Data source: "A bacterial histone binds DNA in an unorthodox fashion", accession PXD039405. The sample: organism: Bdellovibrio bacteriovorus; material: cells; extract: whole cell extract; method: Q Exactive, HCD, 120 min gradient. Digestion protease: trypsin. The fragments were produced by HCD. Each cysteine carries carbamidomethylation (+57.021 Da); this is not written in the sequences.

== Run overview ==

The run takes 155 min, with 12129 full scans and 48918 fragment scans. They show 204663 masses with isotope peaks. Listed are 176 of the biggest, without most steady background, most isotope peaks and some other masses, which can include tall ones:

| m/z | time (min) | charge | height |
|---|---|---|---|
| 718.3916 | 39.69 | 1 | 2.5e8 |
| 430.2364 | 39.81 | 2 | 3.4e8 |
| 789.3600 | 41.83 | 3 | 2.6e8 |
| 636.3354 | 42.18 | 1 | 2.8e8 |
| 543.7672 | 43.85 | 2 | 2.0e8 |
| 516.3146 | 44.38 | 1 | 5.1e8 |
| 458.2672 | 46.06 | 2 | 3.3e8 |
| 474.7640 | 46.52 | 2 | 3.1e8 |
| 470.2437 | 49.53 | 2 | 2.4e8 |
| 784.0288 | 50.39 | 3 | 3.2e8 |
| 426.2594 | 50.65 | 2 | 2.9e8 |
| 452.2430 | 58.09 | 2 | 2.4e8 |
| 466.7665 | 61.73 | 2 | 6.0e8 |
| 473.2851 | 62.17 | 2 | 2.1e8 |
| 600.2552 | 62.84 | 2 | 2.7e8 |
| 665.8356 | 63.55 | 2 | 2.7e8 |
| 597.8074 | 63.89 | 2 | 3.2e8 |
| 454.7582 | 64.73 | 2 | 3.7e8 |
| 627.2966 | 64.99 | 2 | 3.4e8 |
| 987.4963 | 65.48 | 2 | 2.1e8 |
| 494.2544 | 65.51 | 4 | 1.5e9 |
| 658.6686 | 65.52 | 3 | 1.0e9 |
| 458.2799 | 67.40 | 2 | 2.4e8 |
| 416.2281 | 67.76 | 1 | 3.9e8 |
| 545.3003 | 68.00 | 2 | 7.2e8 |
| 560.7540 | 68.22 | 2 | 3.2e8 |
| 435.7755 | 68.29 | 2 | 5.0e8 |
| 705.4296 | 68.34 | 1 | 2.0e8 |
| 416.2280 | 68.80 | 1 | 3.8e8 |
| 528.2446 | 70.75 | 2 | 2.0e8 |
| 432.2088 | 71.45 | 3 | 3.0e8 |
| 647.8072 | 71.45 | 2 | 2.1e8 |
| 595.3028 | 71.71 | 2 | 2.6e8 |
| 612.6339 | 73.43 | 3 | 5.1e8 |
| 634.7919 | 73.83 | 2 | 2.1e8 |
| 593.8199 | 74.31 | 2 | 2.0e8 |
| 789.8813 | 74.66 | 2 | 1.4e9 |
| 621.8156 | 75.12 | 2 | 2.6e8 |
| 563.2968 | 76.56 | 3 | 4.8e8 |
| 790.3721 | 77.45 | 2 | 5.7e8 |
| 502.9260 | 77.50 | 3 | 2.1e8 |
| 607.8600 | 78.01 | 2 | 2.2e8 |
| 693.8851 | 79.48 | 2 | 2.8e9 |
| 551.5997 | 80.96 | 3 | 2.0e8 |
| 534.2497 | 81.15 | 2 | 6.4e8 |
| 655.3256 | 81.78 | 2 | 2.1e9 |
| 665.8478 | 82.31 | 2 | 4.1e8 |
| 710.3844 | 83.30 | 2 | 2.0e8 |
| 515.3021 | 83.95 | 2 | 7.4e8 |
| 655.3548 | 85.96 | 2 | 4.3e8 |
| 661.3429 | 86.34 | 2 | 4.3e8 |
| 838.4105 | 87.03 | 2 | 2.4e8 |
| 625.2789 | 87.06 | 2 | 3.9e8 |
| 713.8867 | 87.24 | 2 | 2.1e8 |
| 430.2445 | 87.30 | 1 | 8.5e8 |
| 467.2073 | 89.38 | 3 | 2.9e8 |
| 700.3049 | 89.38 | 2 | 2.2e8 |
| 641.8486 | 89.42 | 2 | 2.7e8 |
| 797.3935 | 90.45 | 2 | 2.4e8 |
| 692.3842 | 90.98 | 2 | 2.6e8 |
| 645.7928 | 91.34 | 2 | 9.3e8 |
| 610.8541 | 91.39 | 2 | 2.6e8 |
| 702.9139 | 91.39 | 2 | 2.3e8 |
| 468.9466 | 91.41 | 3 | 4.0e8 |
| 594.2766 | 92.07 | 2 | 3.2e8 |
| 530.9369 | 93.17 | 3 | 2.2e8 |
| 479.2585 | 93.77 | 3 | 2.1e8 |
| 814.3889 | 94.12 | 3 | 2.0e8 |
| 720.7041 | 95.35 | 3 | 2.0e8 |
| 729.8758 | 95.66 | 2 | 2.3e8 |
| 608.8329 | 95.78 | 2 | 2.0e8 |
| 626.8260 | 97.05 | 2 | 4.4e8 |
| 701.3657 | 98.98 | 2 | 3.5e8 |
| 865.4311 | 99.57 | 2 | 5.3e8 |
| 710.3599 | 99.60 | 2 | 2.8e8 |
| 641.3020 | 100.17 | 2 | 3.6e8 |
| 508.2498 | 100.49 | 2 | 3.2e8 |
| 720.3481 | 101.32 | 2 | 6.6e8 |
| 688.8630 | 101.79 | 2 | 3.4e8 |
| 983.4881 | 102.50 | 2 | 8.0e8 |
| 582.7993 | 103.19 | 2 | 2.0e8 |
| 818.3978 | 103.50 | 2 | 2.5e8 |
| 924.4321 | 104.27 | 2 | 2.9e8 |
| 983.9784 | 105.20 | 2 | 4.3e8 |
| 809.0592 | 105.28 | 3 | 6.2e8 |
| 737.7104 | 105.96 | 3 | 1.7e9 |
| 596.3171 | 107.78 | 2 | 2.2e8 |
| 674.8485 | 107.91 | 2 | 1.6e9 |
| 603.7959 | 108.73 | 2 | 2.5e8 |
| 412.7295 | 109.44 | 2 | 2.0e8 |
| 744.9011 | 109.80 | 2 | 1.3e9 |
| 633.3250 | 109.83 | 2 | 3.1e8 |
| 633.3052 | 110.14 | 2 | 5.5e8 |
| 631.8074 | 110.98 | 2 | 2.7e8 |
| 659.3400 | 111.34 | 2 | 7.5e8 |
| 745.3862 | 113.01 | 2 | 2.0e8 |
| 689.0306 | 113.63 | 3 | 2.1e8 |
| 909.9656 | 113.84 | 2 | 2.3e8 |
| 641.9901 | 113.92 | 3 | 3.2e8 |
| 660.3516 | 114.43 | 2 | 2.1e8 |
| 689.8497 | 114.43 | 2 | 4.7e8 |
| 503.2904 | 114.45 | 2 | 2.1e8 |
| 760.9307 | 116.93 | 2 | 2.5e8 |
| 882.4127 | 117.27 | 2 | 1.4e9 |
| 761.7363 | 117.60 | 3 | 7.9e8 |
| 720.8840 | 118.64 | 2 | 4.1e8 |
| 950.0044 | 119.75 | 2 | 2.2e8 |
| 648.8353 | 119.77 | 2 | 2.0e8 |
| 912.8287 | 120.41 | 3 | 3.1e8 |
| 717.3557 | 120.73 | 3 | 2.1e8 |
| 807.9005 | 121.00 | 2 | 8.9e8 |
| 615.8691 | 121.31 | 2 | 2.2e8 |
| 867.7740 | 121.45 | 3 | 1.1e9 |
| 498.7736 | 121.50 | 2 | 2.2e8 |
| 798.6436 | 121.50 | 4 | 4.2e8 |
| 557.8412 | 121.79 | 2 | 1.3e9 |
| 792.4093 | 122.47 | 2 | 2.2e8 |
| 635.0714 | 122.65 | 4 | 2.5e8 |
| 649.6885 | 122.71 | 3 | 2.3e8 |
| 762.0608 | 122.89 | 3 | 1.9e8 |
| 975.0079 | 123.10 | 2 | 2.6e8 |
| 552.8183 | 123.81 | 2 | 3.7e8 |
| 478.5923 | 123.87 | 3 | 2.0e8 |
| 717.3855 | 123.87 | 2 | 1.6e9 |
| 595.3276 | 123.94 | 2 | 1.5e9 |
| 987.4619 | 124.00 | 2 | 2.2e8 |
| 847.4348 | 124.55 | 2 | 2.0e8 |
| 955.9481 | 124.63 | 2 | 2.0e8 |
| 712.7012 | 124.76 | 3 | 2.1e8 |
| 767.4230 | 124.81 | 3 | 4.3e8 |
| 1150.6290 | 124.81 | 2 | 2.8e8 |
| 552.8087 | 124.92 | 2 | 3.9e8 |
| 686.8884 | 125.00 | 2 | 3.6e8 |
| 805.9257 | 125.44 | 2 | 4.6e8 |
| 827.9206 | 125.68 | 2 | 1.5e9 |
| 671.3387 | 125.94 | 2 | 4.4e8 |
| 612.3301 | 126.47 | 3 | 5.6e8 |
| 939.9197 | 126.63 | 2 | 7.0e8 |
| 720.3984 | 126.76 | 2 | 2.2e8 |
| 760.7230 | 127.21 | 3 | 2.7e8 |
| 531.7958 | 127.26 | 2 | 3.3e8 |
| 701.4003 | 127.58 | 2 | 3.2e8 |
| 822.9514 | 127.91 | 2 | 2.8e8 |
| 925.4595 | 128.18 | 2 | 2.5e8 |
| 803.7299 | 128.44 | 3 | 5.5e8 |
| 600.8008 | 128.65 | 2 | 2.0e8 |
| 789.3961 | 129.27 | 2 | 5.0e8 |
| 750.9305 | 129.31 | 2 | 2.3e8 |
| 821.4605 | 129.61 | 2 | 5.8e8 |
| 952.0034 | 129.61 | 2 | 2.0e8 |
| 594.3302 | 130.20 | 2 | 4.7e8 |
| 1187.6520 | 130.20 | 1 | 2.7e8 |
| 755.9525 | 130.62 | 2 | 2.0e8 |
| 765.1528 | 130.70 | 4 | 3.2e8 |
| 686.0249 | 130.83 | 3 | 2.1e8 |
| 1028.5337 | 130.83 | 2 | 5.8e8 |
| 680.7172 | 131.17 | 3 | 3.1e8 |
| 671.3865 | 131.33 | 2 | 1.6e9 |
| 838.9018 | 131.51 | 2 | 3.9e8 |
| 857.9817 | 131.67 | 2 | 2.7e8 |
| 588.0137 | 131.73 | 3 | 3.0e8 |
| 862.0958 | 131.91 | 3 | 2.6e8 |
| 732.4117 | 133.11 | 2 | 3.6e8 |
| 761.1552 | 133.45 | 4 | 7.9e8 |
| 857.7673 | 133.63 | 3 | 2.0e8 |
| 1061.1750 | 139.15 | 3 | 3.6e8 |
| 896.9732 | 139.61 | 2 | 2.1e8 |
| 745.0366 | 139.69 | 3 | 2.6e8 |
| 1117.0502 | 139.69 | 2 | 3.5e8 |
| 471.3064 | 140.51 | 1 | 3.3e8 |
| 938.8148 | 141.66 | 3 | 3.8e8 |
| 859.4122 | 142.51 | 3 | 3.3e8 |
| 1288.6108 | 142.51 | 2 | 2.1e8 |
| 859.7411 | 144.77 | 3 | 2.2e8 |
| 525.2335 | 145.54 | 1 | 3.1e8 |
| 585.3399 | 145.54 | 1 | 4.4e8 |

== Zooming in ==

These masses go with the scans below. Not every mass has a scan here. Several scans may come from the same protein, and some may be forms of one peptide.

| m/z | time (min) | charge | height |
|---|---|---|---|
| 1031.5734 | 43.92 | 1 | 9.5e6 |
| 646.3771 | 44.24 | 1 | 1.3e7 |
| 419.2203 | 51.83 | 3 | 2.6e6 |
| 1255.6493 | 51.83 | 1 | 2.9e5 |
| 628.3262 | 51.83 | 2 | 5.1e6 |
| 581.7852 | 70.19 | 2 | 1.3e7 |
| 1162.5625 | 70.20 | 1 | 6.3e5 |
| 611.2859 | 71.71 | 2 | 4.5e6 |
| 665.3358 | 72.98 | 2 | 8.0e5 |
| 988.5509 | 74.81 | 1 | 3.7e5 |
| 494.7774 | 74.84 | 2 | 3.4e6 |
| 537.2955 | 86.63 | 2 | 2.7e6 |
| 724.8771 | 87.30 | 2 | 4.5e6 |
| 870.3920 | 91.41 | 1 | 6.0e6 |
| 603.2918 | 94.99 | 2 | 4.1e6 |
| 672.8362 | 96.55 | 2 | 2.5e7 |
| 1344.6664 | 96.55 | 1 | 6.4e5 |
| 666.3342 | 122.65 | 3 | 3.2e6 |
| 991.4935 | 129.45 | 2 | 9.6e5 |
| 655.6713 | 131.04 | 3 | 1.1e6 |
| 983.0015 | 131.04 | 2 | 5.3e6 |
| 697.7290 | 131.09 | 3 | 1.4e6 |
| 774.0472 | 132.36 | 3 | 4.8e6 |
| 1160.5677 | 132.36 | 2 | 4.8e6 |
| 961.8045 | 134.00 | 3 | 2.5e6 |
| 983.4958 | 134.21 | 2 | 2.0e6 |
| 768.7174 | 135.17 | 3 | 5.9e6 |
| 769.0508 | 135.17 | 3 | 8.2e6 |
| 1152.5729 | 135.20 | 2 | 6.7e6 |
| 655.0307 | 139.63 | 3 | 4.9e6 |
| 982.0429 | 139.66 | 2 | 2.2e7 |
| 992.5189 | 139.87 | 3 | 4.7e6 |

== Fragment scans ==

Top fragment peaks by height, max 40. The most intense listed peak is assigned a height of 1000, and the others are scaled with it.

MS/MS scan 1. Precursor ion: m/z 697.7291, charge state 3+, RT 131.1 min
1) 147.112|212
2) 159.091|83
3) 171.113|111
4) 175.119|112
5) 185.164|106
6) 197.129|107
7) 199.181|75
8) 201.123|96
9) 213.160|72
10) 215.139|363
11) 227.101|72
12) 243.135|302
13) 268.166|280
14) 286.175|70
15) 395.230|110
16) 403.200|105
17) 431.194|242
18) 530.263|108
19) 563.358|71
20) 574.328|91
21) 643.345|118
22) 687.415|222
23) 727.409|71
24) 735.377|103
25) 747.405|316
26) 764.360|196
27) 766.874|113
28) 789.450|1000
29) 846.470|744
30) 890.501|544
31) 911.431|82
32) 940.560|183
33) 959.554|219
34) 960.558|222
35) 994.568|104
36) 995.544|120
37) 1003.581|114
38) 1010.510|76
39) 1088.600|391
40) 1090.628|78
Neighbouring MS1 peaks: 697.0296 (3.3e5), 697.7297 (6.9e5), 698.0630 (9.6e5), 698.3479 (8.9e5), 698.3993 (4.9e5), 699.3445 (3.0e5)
Sequence: KIVSDFGVIEITPEGFVLK
Match probability: 0.90
Alternative assignments: none in contention
Annotation:
147.112,y1
185.164,internal IV-28
197.129,internal IT-18
213.160,internal IV
215.139,internal IT
227.101,internal PE
243.135,internal IE
395.230,y7^2
431.194,internal PEGF
530.263,internal PEGFV
563.358,y5
643.345,b12-17^2
747.405,b7
789.450,y7
846.470,b8
890.501,y8
959.554,b9
960.558,b9 isotope
1003.581,y9
1088.600,b10

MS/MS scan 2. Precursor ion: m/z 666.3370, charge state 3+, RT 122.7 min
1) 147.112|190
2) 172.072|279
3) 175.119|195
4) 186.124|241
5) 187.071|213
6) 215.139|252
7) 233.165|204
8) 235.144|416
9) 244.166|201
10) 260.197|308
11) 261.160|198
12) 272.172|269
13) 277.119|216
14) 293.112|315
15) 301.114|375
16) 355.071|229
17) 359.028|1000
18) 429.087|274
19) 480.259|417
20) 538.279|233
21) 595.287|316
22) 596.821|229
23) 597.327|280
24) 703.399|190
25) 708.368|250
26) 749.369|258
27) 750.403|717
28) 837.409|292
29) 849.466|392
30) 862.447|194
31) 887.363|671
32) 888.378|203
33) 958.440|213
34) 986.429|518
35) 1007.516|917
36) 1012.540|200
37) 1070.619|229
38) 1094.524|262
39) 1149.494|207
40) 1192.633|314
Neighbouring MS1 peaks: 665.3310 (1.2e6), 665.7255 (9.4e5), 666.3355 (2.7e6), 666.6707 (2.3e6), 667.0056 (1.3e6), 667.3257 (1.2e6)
Sequence: FVM[+15.9949]LQSENGLLGM[+15.9949]GPFPK
Match probability: 0.60
Alternative assignments: none in contention
Annotation:
147.112,y1
244.166,y2
749.369,y7
862.447,y8

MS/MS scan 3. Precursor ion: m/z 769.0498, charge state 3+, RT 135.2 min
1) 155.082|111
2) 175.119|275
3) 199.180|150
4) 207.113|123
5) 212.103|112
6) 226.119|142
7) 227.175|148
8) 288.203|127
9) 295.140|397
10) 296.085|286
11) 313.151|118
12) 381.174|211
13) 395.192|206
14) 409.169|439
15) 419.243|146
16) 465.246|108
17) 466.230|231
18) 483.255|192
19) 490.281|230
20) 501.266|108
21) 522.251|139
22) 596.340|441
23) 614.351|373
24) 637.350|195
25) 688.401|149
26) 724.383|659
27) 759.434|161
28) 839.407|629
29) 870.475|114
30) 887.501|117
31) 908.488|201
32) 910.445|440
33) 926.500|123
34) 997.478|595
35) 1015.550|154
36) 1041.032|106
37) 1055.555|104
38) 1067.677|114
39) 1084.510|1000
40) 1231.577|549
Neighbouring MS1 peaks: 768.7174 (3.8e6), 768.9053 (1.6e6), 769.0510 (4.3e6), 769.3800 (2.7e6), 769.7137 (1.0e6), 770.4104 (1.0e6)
Sequence: QTVTALPGASFFSSADSFAMIR as its M+1 isotope
Match probability: 0.99
Alternative assignments: none in contention
Annotation:
155.082,internal PG
175.119,y1
212.103,b2-18
226.119,internal PGA
288.203,y2
313.151,internal PGAS
419.243,y3
483.255,b5-18
490.281,y4
501.266,b5
596.340,b6-18
614.351,b6
637.350,y5
724.383,y6
839.407,y7
908.488,b10-18
910.445,y8
926.500,b10
997.478,y9
1055.555,b11-18
1084.510,y10
1231.577,y11

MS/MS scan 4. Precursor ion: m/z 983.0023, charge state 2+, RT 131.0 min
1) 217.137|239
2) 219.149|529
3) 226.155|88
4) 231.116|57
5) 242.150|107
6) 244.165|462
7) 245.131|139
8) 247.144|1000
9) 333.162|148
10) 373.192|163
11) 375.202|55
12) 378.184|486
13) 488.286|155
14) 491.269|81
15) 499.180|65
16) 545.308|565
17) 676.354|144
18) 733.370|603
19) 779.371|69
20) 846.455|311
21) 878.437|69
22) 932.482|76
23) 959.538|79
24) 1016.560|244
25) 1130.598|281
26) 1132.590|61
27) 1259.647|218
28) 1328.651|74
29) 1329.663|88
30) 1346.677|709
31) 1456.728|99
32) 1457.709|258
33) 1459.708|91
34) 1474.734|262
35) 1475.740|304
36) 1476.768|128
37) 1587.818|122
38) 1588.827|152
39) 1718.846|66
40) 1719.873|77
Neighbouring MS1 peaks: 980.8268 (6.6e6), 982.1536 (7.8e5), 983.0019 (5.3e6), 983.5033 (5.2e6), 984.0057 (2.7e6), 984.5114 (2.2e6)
Sequence: FVMLQSENGLLGMGPFPK
Match probability: 0.99
Alternative assignments: none in contention
Annotation:
217.137,internal ML-28
219.149,a2
226.155,y2-18
231.116,internal VM
242.150,internal LQ
244.165,y2
245.131,internal ML
247.144,b2
373.192,internal MLQ
378.184,b3
488.286,y4
491.269,b4
545.308,y5
676.354,y6
733.370,y7
846.455,y8
959.538,y9
1016.560,y10
1130.598,y11
1259.647,y12
1346.677,y13
1456.728,y14-18
1457.709,y14-17
1459.708,b14-18
1474.734,y14
1475.740,y14 isotope
1587.818,y15
1588.827,y15 isotope
1718.846,y16

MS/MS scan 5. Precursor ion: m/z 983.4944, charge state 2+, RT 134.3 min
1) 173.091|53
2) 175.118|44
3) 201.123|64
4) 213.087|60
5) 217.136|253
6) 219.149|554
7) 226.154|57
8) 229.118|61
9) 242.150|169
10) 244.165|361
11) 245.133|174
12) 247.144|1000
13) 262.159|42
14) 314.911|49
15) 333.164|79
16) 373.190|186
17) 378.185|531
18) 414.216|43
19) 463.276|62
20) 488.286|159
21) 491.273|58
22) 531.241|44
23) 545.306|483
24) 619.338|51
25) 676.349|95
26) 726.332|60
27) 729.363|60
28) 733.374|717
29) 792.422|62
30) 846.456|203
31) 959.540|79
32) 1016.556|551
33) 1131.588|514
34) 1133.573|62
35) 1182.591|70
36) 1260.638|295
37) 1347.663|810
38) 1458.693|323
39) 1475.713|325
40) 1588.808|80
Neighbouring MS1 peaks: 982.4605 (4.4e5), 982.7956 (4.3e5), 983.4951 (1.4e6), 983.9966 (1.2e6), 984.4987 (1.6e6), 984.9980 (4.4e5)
Relative to scan 4, the neutral mass is about 0.98 Da heavier. Recurring here: scan 4's y2, y4, y5, y6, y7, y8, y9 and y10. Shifted by that mass: scan 4's y11 to 1131.588, y12 to 1260.638, y13 to 1347.663, y14 to 1475.713, y15 to 1588.808.
Sequence: FVMLQSEN[+0.9840]GLLGMGPFPK
Match probability: 0.99
Alternative assignments: none in contention
Annotation:
217.136,internal ML-28
219.149,a2
226.154,y2-18
242.150,internal LQ
244.165,y2
245.133,internal ML
247.144,b2
373.190,internal MLQ
378.185,b3
463.276,a4
488.286,y4
491.273,b4
545.306,y5
619.338,b5
676.349,y6
729.363,y14-18^2
733.374,y7
846.456,y8
959.540,y9
1016.556,y10
1131.588,y11
1260.638,y12
1347.663,y13
1458.693,y14-17
1475.713,y14
1588.808,y15

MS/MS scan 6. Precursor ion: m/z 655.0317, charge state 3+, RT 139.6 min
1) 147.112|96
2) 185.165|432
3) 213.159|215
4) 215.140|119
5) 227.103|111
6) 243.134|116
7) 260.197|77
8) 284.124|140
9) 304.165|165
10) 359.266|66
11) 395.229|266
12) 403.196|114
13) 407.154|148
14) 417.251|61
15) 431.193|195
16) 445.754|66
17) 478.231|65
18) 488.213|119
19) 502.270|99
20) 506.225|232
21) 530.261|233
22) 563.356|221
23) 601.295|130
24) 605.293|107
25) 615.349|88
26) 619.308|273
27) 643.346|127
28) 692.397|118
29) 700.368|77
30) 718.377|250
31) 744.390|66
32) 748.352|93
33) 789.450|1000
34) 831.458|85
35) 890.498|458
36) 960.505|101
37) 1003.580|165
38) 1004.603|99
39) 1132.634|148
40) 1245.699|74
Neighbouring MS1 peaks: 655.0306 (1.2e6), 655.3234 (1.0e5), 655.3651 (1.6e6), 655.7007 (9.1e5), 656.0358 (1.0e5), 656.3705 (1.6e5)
Compared with scan 1, the neutral mass is about 128.09 Da lighter. The peaks in common include that scan's y1, y5, y7, y7^2, y8 and y9. Shifted by that mass: that scan's b7 to 619.308 (b6 here), b8 to 718.377 (b7 here), b9 to 831.458 (b8 here), b10 to 960.505 (b9 here).
Sequence: IVSDFGVIEITPEGFVLK
Match probability: 0.99
Alternative assignments: none in contention
Annotation:
147.112,y1
185.165,a2
213.159,b2
215.140,internal IT
227.103,internal PE
243.134,internal IE
260.197,y2
284.124,internal PEG
304.165,internal FGV
359.266,y3
395.229,y7^2
407.154,internal SDFG
417.251,internal FGVI
431.193,internal PEGF
445.754,y8^2
530.261,internal PEGFV
563.356,y5
601.295,b6-18
619.308,b6
643.346,internal PEGFVL
692.397,y6
700.368,b7-18
718.377,b7
789.450,y7
831.458,b8
890.498,y8
960.505,b9
1003.580,y9
1132.634,y10
1245.699,y11

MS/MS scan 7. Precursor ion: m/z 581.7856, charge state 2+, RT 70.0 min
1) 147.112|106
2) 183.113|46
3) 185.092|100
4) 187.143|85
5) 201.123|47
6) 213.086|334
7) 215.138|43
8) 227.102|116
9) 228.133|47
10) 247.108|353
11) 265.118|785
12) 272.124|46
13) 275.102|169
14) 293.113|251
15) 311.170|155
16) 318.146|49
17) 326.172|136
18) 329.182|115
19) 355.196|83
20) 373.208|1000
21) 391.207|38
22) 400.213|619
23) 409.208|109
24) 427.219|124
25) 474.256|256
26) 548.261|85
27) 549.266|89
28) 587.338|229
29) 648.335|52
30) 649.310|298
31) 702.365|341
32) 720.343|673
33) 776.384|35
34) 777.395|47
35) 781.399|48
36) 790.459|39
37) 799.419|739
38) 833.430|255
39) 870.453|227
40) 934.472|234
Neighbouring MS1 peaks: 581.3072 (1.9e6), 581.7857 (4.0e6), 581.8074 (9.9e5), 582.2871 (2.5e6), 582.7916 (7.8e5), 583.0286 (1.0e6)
Sequence: EYAPDLTPEK
Match probability: 0.99
Alternative assignments: none in contention
Annotation:
147.112,y1
185.092,internal PD-28
187.143,internal LT-28
213.086,internal PD
215.138,internal LT
227.102,internal PE
265.118,a2
275.102,b2-18
293.113,b2
326.172,internal PDL
355.196,y3-18
373.208,y3
391.207,y7-18^2
400.213,y7^2
427.219,y8-17^2
474.256,y4
587.338,y5
702.365,y6
781.399,y7-18
799.419,y7
870.453,y8

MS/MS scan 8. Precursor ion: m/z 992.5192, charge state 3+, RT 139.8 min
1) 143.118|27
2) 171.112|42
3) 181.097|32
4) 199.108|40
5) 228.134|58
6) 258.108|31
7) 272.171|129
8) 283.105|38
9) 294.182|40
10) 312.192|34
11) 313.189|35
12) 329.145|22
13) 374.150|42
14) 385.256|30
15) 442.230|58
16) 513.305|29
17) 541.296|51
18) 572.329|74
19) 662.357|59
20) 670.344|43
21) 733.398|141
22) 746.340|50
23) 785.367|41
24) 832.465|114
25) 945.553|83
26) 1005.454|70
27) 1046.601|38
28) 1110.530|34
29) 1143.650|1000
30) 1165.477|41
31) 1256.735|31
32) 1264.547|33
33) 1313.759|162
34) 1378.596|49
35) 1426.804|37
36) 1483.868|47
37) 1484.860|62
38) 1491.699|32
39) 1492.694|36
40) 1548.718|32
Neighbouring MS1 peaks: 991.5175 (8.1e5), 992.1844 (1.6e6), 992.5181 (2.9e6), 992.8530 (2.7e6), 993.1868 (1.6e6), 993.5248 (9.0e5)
Sequence: IAQEVEDGYCVNLGIGIPTLVANYIPR as its M+1 isotope
Match probability: 0.99
Alternative assignments: none in contention
Annotation:
143.118,internal LG-28
171.112,internal LG
181.097,internal PT-18
199.108,internal PT
228.134,internal NL
258.108,internal QE
272.171,y2
294.182,internal IPT-18
312.192,internal IPT
313.189,b3
329.145,internal AQE
374.150,internal CVN
385.256,y3
442.230,b4
513.305,a5
541.296,b5
572.329,y10^2
662.357,y5
670.344,b6
733.398,y6
785.367,b7
832.465,y7
945.553,y8
1005.454,b9
1046.601,y9
1143.650,y10
1165.477,b10
1256.735,y11
1264.547,b11
1313.759,y12
1378.596,b12
1483.868,y14
1484.860,y14 isotope
1491.699,b13
1492.694,b13 isotope
1548.718,b14

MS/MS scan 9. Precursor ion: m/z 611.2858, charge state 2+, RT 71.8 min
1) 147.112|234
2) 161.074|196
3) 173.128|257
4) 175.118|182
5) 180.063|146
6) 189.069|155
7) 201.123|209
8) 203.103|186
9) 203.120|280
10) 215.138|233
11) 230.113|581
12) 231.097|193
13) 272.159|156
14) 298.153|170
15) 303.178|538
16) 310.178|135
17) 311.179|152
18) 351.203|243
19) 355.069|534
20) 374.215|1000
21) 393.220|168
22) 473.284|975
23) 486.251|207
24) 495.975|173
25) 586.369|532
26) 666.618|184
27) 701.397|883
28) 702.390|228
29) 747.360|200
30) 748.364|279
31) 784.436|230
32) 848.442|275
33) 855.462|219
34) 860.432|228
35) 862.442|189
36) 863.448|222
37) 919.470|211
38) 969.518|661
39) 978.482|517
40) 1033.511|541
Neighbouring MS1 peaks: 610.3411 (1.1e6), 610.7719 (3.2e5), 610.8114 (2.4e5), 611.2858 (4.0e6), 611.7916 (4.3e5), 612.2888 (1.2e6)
Sequence: GMGGAM[+15.9949]DLVAGAR
Match probability: 0.90
Alternative assignments: none in contention
Annotation:
161.074,a2
175.118,y1
189.069,b2
303.178,y3
351.203,y7^2
374.215,y4
473.284,y5
586.369,y6
701.397,y7
784.436,y8-64
919.470,y9
969.518,y11-64
1033.511,y11

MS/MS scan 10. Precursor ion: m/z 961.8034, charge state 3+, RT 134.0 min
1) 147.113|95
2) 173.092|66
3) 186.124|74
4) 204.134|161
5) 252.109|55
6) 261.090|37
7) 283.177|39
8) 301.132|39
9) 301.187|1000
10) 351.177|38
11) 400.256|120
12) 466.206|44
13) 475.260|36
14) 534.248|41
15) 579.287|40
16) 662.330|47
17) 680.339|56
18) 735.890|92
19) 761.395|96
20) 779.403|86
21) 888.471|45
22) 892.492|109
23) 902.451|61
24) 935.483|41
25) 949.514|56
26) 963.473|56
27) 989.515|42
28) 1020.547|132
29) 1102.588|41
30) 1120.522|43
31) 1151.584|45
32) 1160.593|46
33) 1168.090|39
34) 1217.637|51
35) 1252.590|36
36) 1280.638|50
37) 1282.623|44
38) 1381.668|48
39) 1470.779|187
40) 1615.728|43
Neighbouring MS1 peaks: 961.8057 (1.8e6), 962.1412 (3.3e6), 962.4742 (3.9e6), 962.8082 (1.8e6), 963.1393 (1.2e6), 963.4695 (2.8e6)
Sequence: GGHVDLTVLGAMEVDETGSIANWMVPGK
Match probability: 0.99
Alternative assignments: none in contention
Annotation:
147.113,y1
186.124,y2-18
204.134,y2
252.109,b3
261.090,internal ME
283.177,y3-18
301.132,internal NW
301.187,y3
351.177,b4
400.256,y4
466.206,b5
475.260,b10^2
579.287,b6
662.330,b7-18
680.339,b7
761.395,b8-18
779.403,b8
892.492,b9
902.451,y8
949.514,b10
1020.547,b11
1102.588,y10
1151.584,b12
1280.638,b13

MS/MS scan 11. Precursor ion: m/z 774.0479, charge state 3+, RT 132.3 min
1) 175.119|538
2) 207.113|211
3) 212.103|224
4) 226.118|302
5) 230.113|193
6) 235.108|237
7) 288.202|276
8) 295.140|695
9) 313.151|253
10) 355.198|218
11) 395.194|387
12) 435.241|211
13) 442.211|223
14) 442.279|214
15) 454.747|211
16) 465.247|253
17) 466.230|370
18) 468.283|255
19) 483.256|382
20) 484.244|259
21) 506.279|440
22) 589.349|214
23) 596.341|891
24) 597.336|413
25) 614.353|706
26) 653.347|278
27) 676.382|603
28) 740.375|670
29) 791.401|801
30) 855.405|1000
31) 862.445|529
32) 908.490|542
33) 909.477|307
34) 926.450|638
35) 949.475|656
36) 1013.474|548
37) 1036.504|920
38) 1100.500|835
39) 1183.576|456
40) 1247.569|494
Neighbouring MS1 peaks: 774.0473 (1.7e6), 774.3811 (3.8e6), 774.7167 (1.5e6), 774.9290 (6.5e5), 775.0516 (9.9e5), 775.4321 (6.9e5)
Sequence: QTVTALPGASFFSSADSFAM[+15.9949]IR
Match probability: 0.99
Alternative assignments: none in contention
Annotation:
175.119,y1
207.113,internal SF-28
212.103,b2-18
226.118,internal PGA
230.113,b2
235.108,internal SF
288.202,y2
313.151,internal PGAS
435.241,y3
442.279,y4-64
483.256,b5-18
484.244,b5-17
506.279,y4
589.349,y5-64
596.341,b6-18
614.353,b6
653.347,y5
676.382,y6-64
740.375,y6
791.401,y7-64
855.405,y7
862.445,y8-64
908.490,b10-18
909.477,b10-17
926.450,y8
949.475,y9-64
1013.474,y9
1036.504,y10-64
1100.500,y10
1183.576,y11-64
1247.569,y11

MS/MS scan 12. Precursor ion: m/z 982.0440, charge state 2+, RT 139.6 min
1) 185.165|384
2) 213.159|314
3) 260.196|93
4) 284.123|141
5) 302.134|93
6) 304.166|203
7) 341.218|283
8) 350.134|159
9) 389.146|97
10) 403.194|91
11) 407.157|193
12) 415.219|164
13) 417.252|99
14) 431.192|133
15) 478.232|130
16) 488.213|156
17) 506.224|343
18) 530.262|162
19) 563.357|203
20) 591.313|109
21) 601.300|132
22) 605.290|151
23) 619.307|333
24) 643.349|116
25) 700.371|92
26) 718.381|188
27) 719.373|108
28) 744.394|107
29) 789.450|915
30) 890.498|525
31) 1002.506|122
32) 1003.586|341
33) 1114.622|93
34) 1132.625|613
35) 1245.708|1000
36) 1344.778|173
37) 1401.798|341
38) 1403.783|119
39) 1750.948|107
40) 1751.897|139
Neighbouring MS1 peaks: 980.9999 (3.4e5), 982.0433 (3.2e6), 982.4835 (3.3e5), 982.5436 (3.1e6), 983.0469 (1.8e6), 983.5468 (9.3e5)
Same neutral mass as scan 6, at another charge and at about the same time. Recurring here: scan 6's b7, y2, y5, y7, y8, y9, y10 and y11.
Sequence: IVSDFGVIEITPEGFVLK
Match probability: 0.99
Alternative assignments: none in contention
Annotation:
185.165,a2
213.159,b2
260.196,y2
284.123,internal PEG
302.134,internal VSD
304.166,internal FGV
350.134,internal SDF
407.157,internal SDFG
415.219,b4
417.252,internal FGVI
431.192,internal PEGF
530.262,internal PEGFV
563.357,y5
591.313,a6
601.300,b6-18
619.307,b6
643.349,internal PEGFVL
700.371,b7-18
718.381,b7
789.450,y7
890.498,y8
1003.586,y9
1114.622,y10-18
1132.625,y10
1245.708,y11
1344.778,y12
1401.798,y13

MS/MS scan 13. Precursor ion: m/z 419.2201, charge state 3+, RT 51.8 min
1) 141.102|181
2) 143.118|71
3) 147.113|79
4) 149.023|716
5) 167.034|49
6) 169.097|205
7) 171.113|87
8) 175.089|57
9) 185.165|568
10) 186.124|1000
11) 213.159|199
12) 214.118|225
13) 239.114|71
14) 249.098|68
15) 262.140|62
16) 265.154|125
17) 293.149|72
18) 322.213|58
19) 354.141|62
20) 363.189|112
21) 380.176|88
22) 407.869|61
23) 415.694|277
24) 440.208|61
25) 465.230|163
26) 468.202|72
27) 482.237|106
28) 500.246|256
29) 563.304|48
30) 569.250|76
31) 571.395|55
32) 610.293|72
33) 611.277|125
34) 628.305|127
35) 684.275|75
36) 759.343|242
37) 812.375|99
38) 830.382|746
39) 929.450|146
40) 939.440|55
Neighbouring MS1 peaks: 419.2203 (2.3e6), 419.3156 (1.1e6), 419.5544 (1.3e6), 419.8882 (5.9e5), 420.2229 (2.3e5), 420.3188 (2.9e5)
Sequence: NVIVAMQHTDK
Match probability: 0.99
Alternative assignments: none in contention
Annotation:
143.118,internal VA-28
147.113,y1
171.113,internal VA
185.165,internal VI-28
186.124,a2
213.159,internal VI
214.118,b2
239.114,internal HT
262.140,y2
354.141,internal HTD
363.189,y3
380.176,y6^2
415.694,y7^2
465.230,y8^2
468.202,internal AMQH
482.237,y4-18
500.246,y4
610.293,y5-18
611.277,y5-17
628.305,y5
759.343,y6
812.375,y7-18
830.382,y7
929.450,y8

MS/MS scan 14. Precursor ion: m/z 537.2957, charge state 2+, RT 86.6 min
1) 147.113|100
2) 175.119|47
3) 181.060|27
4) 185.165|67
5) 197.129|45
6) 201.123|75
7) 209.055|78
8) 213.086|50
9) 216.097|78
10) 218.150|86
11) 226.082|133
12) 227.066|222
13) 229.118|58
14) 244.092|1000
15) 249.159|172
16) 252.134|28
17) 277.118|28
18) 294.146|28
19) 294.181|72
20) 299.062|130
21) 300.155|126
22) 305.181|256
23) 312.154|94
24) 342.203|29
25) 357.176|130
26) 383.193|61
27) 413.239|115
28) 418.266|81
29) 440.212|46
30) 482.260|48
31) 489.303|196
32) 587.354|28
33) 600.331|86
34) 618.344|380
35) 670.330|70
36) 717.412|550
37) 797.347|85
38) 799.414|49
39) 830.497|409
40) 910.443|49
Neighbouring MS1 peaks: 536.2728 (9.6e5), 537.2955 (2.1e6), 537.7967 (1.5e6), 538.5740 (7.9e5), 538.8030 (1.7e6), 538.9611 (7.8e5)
Sequence: no reliable match

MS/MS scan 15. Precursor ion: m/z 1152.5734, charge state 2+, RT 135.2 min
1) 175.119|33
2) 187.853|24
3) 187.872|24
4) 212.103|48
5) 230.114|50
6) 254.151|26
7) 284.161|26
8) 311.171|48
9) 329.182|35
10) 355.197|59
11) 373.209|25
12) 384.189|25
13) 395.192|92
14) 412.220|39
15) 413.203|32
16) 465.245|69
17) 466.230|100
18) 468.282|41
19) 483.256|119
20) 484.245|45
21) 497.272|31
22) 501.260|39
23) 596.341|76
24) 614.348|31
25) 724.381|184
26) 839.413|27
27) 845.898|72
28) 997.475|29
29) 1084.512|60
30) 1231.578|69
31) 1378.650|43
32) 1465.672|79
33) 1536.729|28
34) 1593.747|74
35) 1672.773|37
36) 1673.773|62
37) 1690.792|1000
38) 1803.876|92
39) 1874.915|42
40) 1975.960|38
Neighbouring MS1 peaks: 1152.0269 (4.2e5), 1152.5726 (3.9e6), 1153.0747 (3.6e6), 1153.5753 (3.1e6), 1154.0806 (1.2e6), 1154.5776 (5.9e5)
Against scan 11, this peptide measures about 15.99 Da lighter. The peaks in common include scan 11's b2, b6 and y1. Shifted by that mass: scan 11's y6 to 724.381, y7 to 839.413, y9 to 997.475, y10 to 1084.512, y11 to 1231.578.
Sequence: QTVTALPGASFFSSADSFAMIR
Match probability: 0.99
Alternative assignments: none in contention
Annotation:
175.119,y1
212.103,b2-18
230.114,b2
311.171,b3-18
329.182,b3
373.209,internal TVTA
412.220,b4-18
413.203,b4-17
483.256,b5-18
484.245,b5-17
596.341,b6-18
614.348,b6
724.381,y6
839.413,y7
845.898,y16^2
997.475,y9
1084.512,y10
1231.578,y11
1378.650,y12
1465.672,y13
1536.729,y14
1593.747,y15
1672.773,y16-18
1673.773,y16-17
1690.792,y16
1803.876,y17
1874.915,y18
1975.960,y19

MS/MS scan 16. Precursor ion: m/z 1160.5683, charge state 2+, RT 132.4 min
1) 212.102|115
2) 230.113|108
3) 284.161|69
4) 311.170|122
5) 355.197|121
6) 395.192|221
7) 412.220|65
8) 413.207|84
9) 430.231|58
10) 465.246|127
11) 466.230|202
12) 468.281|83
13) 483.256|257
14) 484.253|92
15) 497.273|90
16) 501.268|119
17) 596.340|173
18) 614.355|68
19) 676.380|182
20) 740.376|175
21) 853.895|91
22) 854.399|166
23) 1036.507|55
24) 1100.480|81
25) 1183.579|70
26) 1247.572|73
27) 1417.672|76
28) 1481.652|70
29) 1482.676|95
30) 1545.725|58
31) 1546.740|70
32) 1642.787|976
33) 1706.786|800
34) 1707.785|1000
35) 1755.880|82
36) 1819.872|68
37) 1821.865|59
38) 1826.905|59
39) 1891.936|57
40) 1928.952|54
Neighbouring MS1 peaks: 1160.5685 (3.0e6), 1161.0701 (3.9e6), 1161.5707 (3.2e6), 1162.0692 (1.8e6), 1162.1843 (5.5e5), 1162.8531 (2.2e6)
The same neutral mass as scan 11, in a different charge state and at about the same time. Shared peaks include scan 11's b2, b6, y6 and y11.
Sequence: QTVTALPGASFFSSADSFAM[+15.9949]IR
Match probability: 0.90
Alternative assignments: none in contention
Annotation:
212.102,b2-18
230.113,b2
311.170,b3-18
412.220,b4-18
413.207,b4-17
430.231,b4
483.256,b5-18
501.268,b5
596.340,b6-18
614.355,b6
676.380,y6-64
740.376,y6
853.895,y16^2
854.399,y16^2 isotope
1036.507,y10-64
1183.579,y11-64
1247.572,y11
1417.672,y13-64
1545.725,y15-64
1546.740,y15-64 isotope
1642.787,y16-64
1706.786,y16
1707.785,y16 isotope
1755.880,y17-64
1819.872,y17
1826.905,y18-64

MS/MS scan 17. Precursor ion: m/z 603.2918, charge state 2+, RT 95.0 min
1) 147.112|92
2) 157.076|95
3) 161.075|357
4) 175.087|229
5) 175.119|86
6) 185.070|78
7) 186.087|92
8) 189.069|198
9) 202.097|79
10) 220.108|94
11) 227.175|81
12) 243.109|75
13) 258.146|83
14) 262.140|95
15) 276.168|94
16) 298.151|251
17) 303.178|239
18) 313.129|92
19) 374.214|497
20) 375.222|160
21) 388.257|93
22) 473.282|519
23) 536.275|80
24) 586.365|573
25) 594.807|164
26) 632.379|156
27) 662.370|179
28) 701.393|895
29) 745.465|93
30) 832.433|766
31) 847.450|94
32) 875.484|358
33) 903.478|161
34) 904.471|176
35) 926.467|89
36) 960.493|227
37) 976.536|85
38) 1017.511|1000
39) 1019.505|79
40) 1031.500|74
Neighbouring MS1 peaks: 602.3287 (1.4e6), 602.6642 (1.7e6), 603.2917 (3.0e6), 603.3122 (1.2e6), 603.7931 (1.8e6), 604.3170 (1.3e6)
Against scan 9, the neutral mass is about 15.99 Da lighter. Recurring here: scan 9's b2, y1, y3, y4, y5, y6 and y7. Shifted by that mass: scan 9's y9 to 903.478, y11 to 1017.511.
Sequence: GMGGAMDLVAGAR
Match probability: 0.99
Alternative assignments: none in contention
Annotation:
161.075,a2
175.119,y1
186.087,internal GGA
189.069,b2
303.178,y3
374.214,y4
473.282,y5
586.365,y6
701.393,y7
832.433,y8
903.478,y9
960.493,y10
1017.511,y11

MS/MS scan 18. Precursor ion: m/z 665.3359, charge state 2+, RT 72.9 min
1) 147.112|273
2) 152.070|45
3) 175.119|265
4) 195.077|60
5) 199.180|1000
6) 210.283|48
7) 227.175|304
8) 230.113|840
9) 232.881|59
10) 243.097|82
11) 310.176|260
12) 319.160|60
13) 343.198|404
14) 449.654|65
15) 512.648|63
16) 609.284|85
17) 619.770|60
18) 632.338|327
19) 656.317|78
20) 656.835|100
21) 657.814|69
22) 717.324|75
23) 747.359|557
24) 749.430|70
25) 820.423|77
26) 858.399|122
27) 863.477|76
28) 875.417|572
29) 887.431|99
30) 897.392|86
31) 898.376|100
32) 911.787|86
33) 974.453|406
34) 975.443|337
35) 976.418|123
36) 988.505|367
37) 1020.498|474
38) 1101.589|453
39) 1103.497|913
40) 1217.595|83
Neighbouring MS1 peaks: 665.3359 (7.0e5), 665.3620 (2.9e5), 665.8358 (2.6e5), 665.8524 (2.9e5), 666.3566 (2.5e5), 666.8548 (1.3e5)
Sequence: no confident match
Part of the spectrum fits: TQLLQDSVEAAR/2 at m/z 665.85, with y1 175.119, b2 230.113, b3 343.198, y6 632.338, y7 747.359, y8 875.417, y9 988.505, y10 1101.589

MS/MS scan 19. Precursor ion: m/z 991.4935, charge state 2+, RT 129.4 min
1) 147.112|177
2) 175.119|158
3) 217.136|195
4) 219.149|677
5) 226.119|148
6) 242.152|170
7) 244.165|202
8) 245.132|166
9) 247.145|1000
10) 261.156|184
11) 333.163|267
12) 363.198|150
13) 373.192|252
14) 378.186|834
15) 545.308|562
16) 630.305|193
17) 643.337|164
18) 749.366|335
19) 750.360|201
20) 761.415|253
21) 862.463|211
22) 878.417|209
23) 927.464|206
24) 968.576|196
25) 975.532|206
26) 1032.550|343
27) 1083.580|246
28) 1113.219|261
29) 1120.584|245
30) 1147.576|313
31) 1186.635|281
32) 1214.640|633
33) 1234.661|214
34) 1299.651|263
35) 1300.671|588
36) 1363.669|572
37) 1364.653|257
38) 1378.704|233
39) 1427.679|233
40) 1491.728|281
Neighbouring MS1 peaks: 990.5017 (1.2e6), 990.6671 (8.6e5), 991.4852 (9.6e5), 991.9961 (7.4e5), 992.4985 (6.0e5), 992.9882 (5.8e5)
Relative to scan 5, this peptide measures about 16.00 Da heavier. Shared peaks include scan 5's b2, b3, y2 and y5. Moved by the same mass: scan 5's y7 to 749.366, y8 to 862.463, y9 to 975.532, y10 to 1032.550, y11 to 1147.576.
Sequence: FVMLQSEN[+0.9840]GLLGM[+15.9949]GPFPK
Match probability: 0.99
Alternative assignments: none in contention
Annotation:
147.112,y1
217.136,internal ML-28
219.149,a2
242.152,internal LQ
244.165,y2
245.132,internal ML
247.145,b2
373.192,internal MLQ
378.186,b3
545.308,y5
630.305,y12-17^2
749.366,y7
862.463,y8
975.532,y9
1032.550,y10
1083.580,y11-64
1147.576,y11
1299.651,y13-64
1363.669,y13
1491.728,y14

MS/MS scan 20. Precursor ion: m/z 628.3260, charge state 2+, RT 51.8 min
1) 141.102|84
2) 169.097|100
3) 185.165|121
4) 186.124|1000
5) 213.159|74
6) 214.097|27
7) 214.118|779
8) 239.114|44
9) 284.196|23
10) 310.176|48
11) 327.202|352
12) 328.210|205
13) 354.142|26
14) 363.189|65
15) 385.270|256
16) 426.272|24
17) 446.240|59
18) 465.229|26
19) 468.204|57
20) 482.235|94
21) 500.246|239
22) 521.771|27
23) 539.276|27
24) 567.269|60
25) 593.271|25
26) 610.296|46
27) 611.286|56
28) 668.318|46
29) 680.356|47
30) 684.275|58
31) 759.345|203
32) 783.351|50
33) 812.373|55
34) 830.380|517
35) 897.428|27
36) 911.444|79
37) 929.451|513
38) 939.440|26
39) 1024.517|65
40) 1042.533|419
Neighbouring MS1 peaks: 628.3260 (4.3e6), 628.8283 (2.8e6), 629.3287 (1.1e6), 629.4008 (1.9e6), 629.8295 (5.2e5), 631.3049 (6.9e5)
Same neutral mass as scan 13, in a different charge state and at about the same time. Shared peaks include that scan's b2, y3, y4, y6, y7, y8 and y8^2.
Sequence: NVIVAMQHTDK
Match probability: 0.99
Alternative assignments: none in contention
Annotation:
185.165,internal VI-28
186.124,a2
213.159,internal VI
214.118,b2
239.114,internal HT
284.196,internal IVA
310.176,b3-17
327.202,b3
354.142,internal HTD
363.189,y3
426.272,b4
465.229,y8^2
468.204,internal AMQH
482.235,y4-18
500.246,y4
521.771,y9^2
610.296,y5-18
759.345,y6
812.373,y7-18
830.380,y7
911.444,y8-18
929.451,y8
1024.517,y9-18
1042.533,y9

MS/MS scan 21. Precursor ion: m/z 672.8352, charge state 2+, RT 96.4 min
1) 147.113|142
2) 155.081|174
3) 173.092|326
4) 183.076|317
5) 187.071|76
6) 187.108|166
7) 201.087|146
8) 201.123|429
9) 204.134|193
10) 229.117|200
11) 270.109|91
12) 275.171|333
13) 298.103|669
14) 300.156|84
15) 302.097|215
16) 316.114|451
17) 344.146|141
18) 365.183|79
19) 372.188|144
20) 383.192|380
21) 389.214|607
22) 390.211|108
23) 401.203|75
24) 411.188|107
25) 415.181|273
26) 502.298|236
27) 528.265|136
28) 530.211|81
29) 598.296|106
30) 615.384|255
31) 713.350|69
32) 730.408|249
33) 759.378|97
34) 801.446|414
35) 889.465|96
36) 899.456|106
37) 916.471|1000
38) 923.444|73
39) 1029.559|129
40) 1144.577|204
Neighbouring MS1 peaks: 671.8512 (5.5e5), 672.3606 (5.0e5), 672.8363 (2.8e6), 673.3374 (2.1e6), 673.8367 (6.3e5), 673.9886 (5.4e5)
Sequence: EADIDADLINAGK
Match probability: 0.99
Alternative assignments: none in contention
Annotation:
147.113,y1
173.092,a2
183.076,b2-18
187.071,internal AD
187.108,y2-17
201.087,b2
201.123,internal DI-28
204.134,y2
229.117,internal DI
275.171,y3
298.103,b3-18
300.156,internal ADI
302.097,internal DAD
316.114,b3
344.146,internal DID
372.188,y4-17
389.214,y4
411.188,b4-18
415.181,internal ADID
502.298,y5
615.384,y6
730.408,y7
801.446,y8
916.471,y9
1029.559,y10
1144.577,y11

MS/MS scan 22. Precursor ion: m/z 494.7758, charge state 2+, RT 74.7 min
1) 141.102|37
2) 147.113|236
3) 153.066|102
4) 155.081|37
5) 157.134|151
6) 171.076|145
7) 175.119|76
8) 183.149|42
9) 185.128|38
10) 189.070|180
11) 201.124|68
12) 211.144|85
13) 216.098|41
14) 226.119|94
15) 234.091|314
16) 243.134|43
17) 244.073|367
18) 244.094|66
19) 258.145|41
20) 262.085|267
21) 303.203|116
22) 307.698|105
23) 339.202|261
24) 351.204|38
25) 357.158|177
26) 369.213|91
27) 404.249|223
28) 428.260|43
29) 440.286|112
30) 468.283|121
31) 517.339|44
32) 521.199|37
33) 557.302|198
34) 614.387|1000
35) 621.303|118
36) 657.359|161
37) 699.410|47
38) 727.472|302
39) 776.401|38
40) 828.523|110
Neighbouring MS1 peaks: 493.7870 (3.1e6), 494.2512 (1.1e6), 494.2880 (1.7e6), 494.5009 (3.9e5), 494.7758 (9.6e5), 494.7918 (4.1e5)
Sequence: CTLPLTGVK
Match probability: 0.90
Alternative assignments: none in contention
Annotation:
147.113,y1
183.149,internal LP-28
211.144,internal LP
234.091,a2
244.073,b2-18
258.145,internal TGV
262.085,b2
303.203,y3
307.698,y6^2
357.158,b3-18
369.213,internal PLTG
404.249,y4
468.283,internal PLTGV
517.339,y5
614.387,y6
727.472,y7
828.523,y8

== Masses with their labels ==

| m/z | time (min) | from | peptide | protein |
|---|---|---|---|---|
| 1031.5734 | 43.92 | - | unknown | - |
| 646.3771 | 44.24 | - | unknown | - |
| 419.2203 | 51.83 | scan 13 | NVIVAMQHTDK | 3-oxoacid CoA-transferase subunit B (Q6MLB7) |
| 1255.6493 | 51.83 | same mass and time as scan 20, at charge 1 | NVIVAMQHTDK | 3-oxoacid CoA-transferase subunit B (Q6MLB7) |
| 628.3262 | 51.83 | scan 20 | NVIVAMQHTDK | 3-oxoacid CoA-transferase subunit B (Q6MLB7) |
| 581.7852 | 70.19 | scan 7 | EYAPDLTPEK | 3-oxoacid CoA-transferase subunit B (Q6MLB7) |
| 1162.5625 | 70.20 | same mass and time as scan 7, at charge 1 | EYAPDLTPEK | 3-oxoacid CoA-transferase subunit B (Q6MLB7) |
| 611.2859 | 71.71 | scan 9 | GMGGAM[+15.9949]DLVAGAR | 3-oxoacid CoA-transferase subunit B (Q6MLB7) |
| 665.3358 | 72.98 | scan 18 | unknown | - |
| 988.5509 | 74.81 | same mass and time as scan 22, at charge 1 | CTLPLTGVK | 3-oxoacid CoA-transferase subunit B (Q6MLB7) |
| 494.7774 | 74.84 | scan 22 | CTLPLTGVK | 3-oxoacid CoA-transferase subunit B (Q6MLB7) |
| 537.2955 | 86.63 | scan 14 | unknown | - |
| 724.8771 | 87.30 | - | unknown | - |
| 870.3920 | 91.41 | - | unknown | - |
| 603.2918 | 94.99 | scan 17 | GMGGAMDLVAGAR | 3-oxoacid CoA-transferase subunit B (Q6MLB7) |
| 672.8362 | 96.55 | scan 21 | EADIDADLINAGK | 3-oxoacid CoA-transferase subunit B (Q6MLB7) |
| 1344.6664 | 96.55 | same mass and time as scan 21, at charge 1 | EADIDADLINAGK | 3-oxoacid CoA-transferase subunit B (Q6MLB7) |
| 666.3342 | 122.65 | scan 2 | FVM[+15.9949]LQSENGLLGM[+15.9949]GPFPK (uncertain) | 3-oxoacid CoA-transferase subunit B (Q6MLB7), if the peptide is right |
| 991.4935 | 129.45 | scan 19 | FVMLQSEN[+0.9840]GLLGM[+15.9949]GPFPK | 3-oxoacid CoA-transferase subunit B (Q6MLB7) |
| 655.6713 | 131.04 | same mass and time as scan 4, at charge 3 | FVMLQSENGLLGMGPFPK | 3-oxoacid CoA-transferase subunit B (Q6MLB7) |
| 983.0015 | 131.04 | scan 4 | FVMLQSENGLLGMGPFPK | 3-oxoacid CoA-transferase subunit B (Q6MLB7) |
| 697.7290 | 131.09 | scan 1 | KIVSDFGVIEITPEGFVLK | 3-oxoacid CoA-transferase subunit B (Q6MLB7) |
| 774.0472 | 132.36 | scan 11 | QTVTALPGASFFSSADSFAM[+15.9949]IR | 3-oxoacid CoA-transferase subunit B (Q6MLB7) |
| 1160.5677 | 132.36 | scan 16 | QTVTALPGASFFSSADSFAM[+15.9949]IR | 3-oxoacid CoA-transferase subunit B (Q6MLB7) |
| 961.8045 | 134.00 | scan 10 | GGHVDLTVLGAMEVDETGSIANWMVPGK | 3-oxoacid CoA-transferase subunit B (Q6MLB7) |
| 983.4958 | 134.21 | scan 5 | FVMLQSEN[+0.9840]GLLGMGPFPK | 3-oxoacid CoA-transferase subunit B (Q6MLB7) |
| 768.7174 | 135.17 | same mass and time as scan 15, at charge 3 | QTVTALPGASFFSSADSFAMIR | 3-oxoacid CoA-transferase subunit B (Q6MLB7) |
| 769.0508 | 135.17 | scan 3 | QTVTALPGASFFSSADSFAMIR as its M+1 isotope | 3-oxoacid CoA-transferase subunit B (Q6MLB7) |
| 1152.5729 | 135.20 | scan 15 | QTVTALPGASFFSSADSFAMIR | 3-oxoacid CoA-transferase subunit B (Q6MLB7) |
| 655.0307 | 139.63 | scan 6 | IVSDFGVIEITPEGFVLK | 3-oxoacid CoA-transferase subunit B (Q6MLB7) |
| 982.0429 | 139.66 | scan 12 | IVSDFGVIEITPEGFVLK | 3-oxoacid CoA-transferase subunit B (Q6MLB7) |
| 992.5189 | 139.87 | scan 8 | IAQEVEDGYCVNLGIGIPTLVANYIPR as its M+1 isotope | 3-oxoacid CoA-transferase subunit B (Q6MLB7) |

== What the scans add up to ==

- Scans 1, 3, 4, 5, 6, 7, 8, 9, 10, 11, 12, 13, 15, 16, 17, 19, 20, 21 and 22: 11 peptides of 3-oxoacid CoA-transferase subunit B (Bd2097, Q6MLB7). These scans cover residues 12-38, 41-121, 125-148, 158-166 and 170-198 of its 218 residues. Scan 2 may belong here too.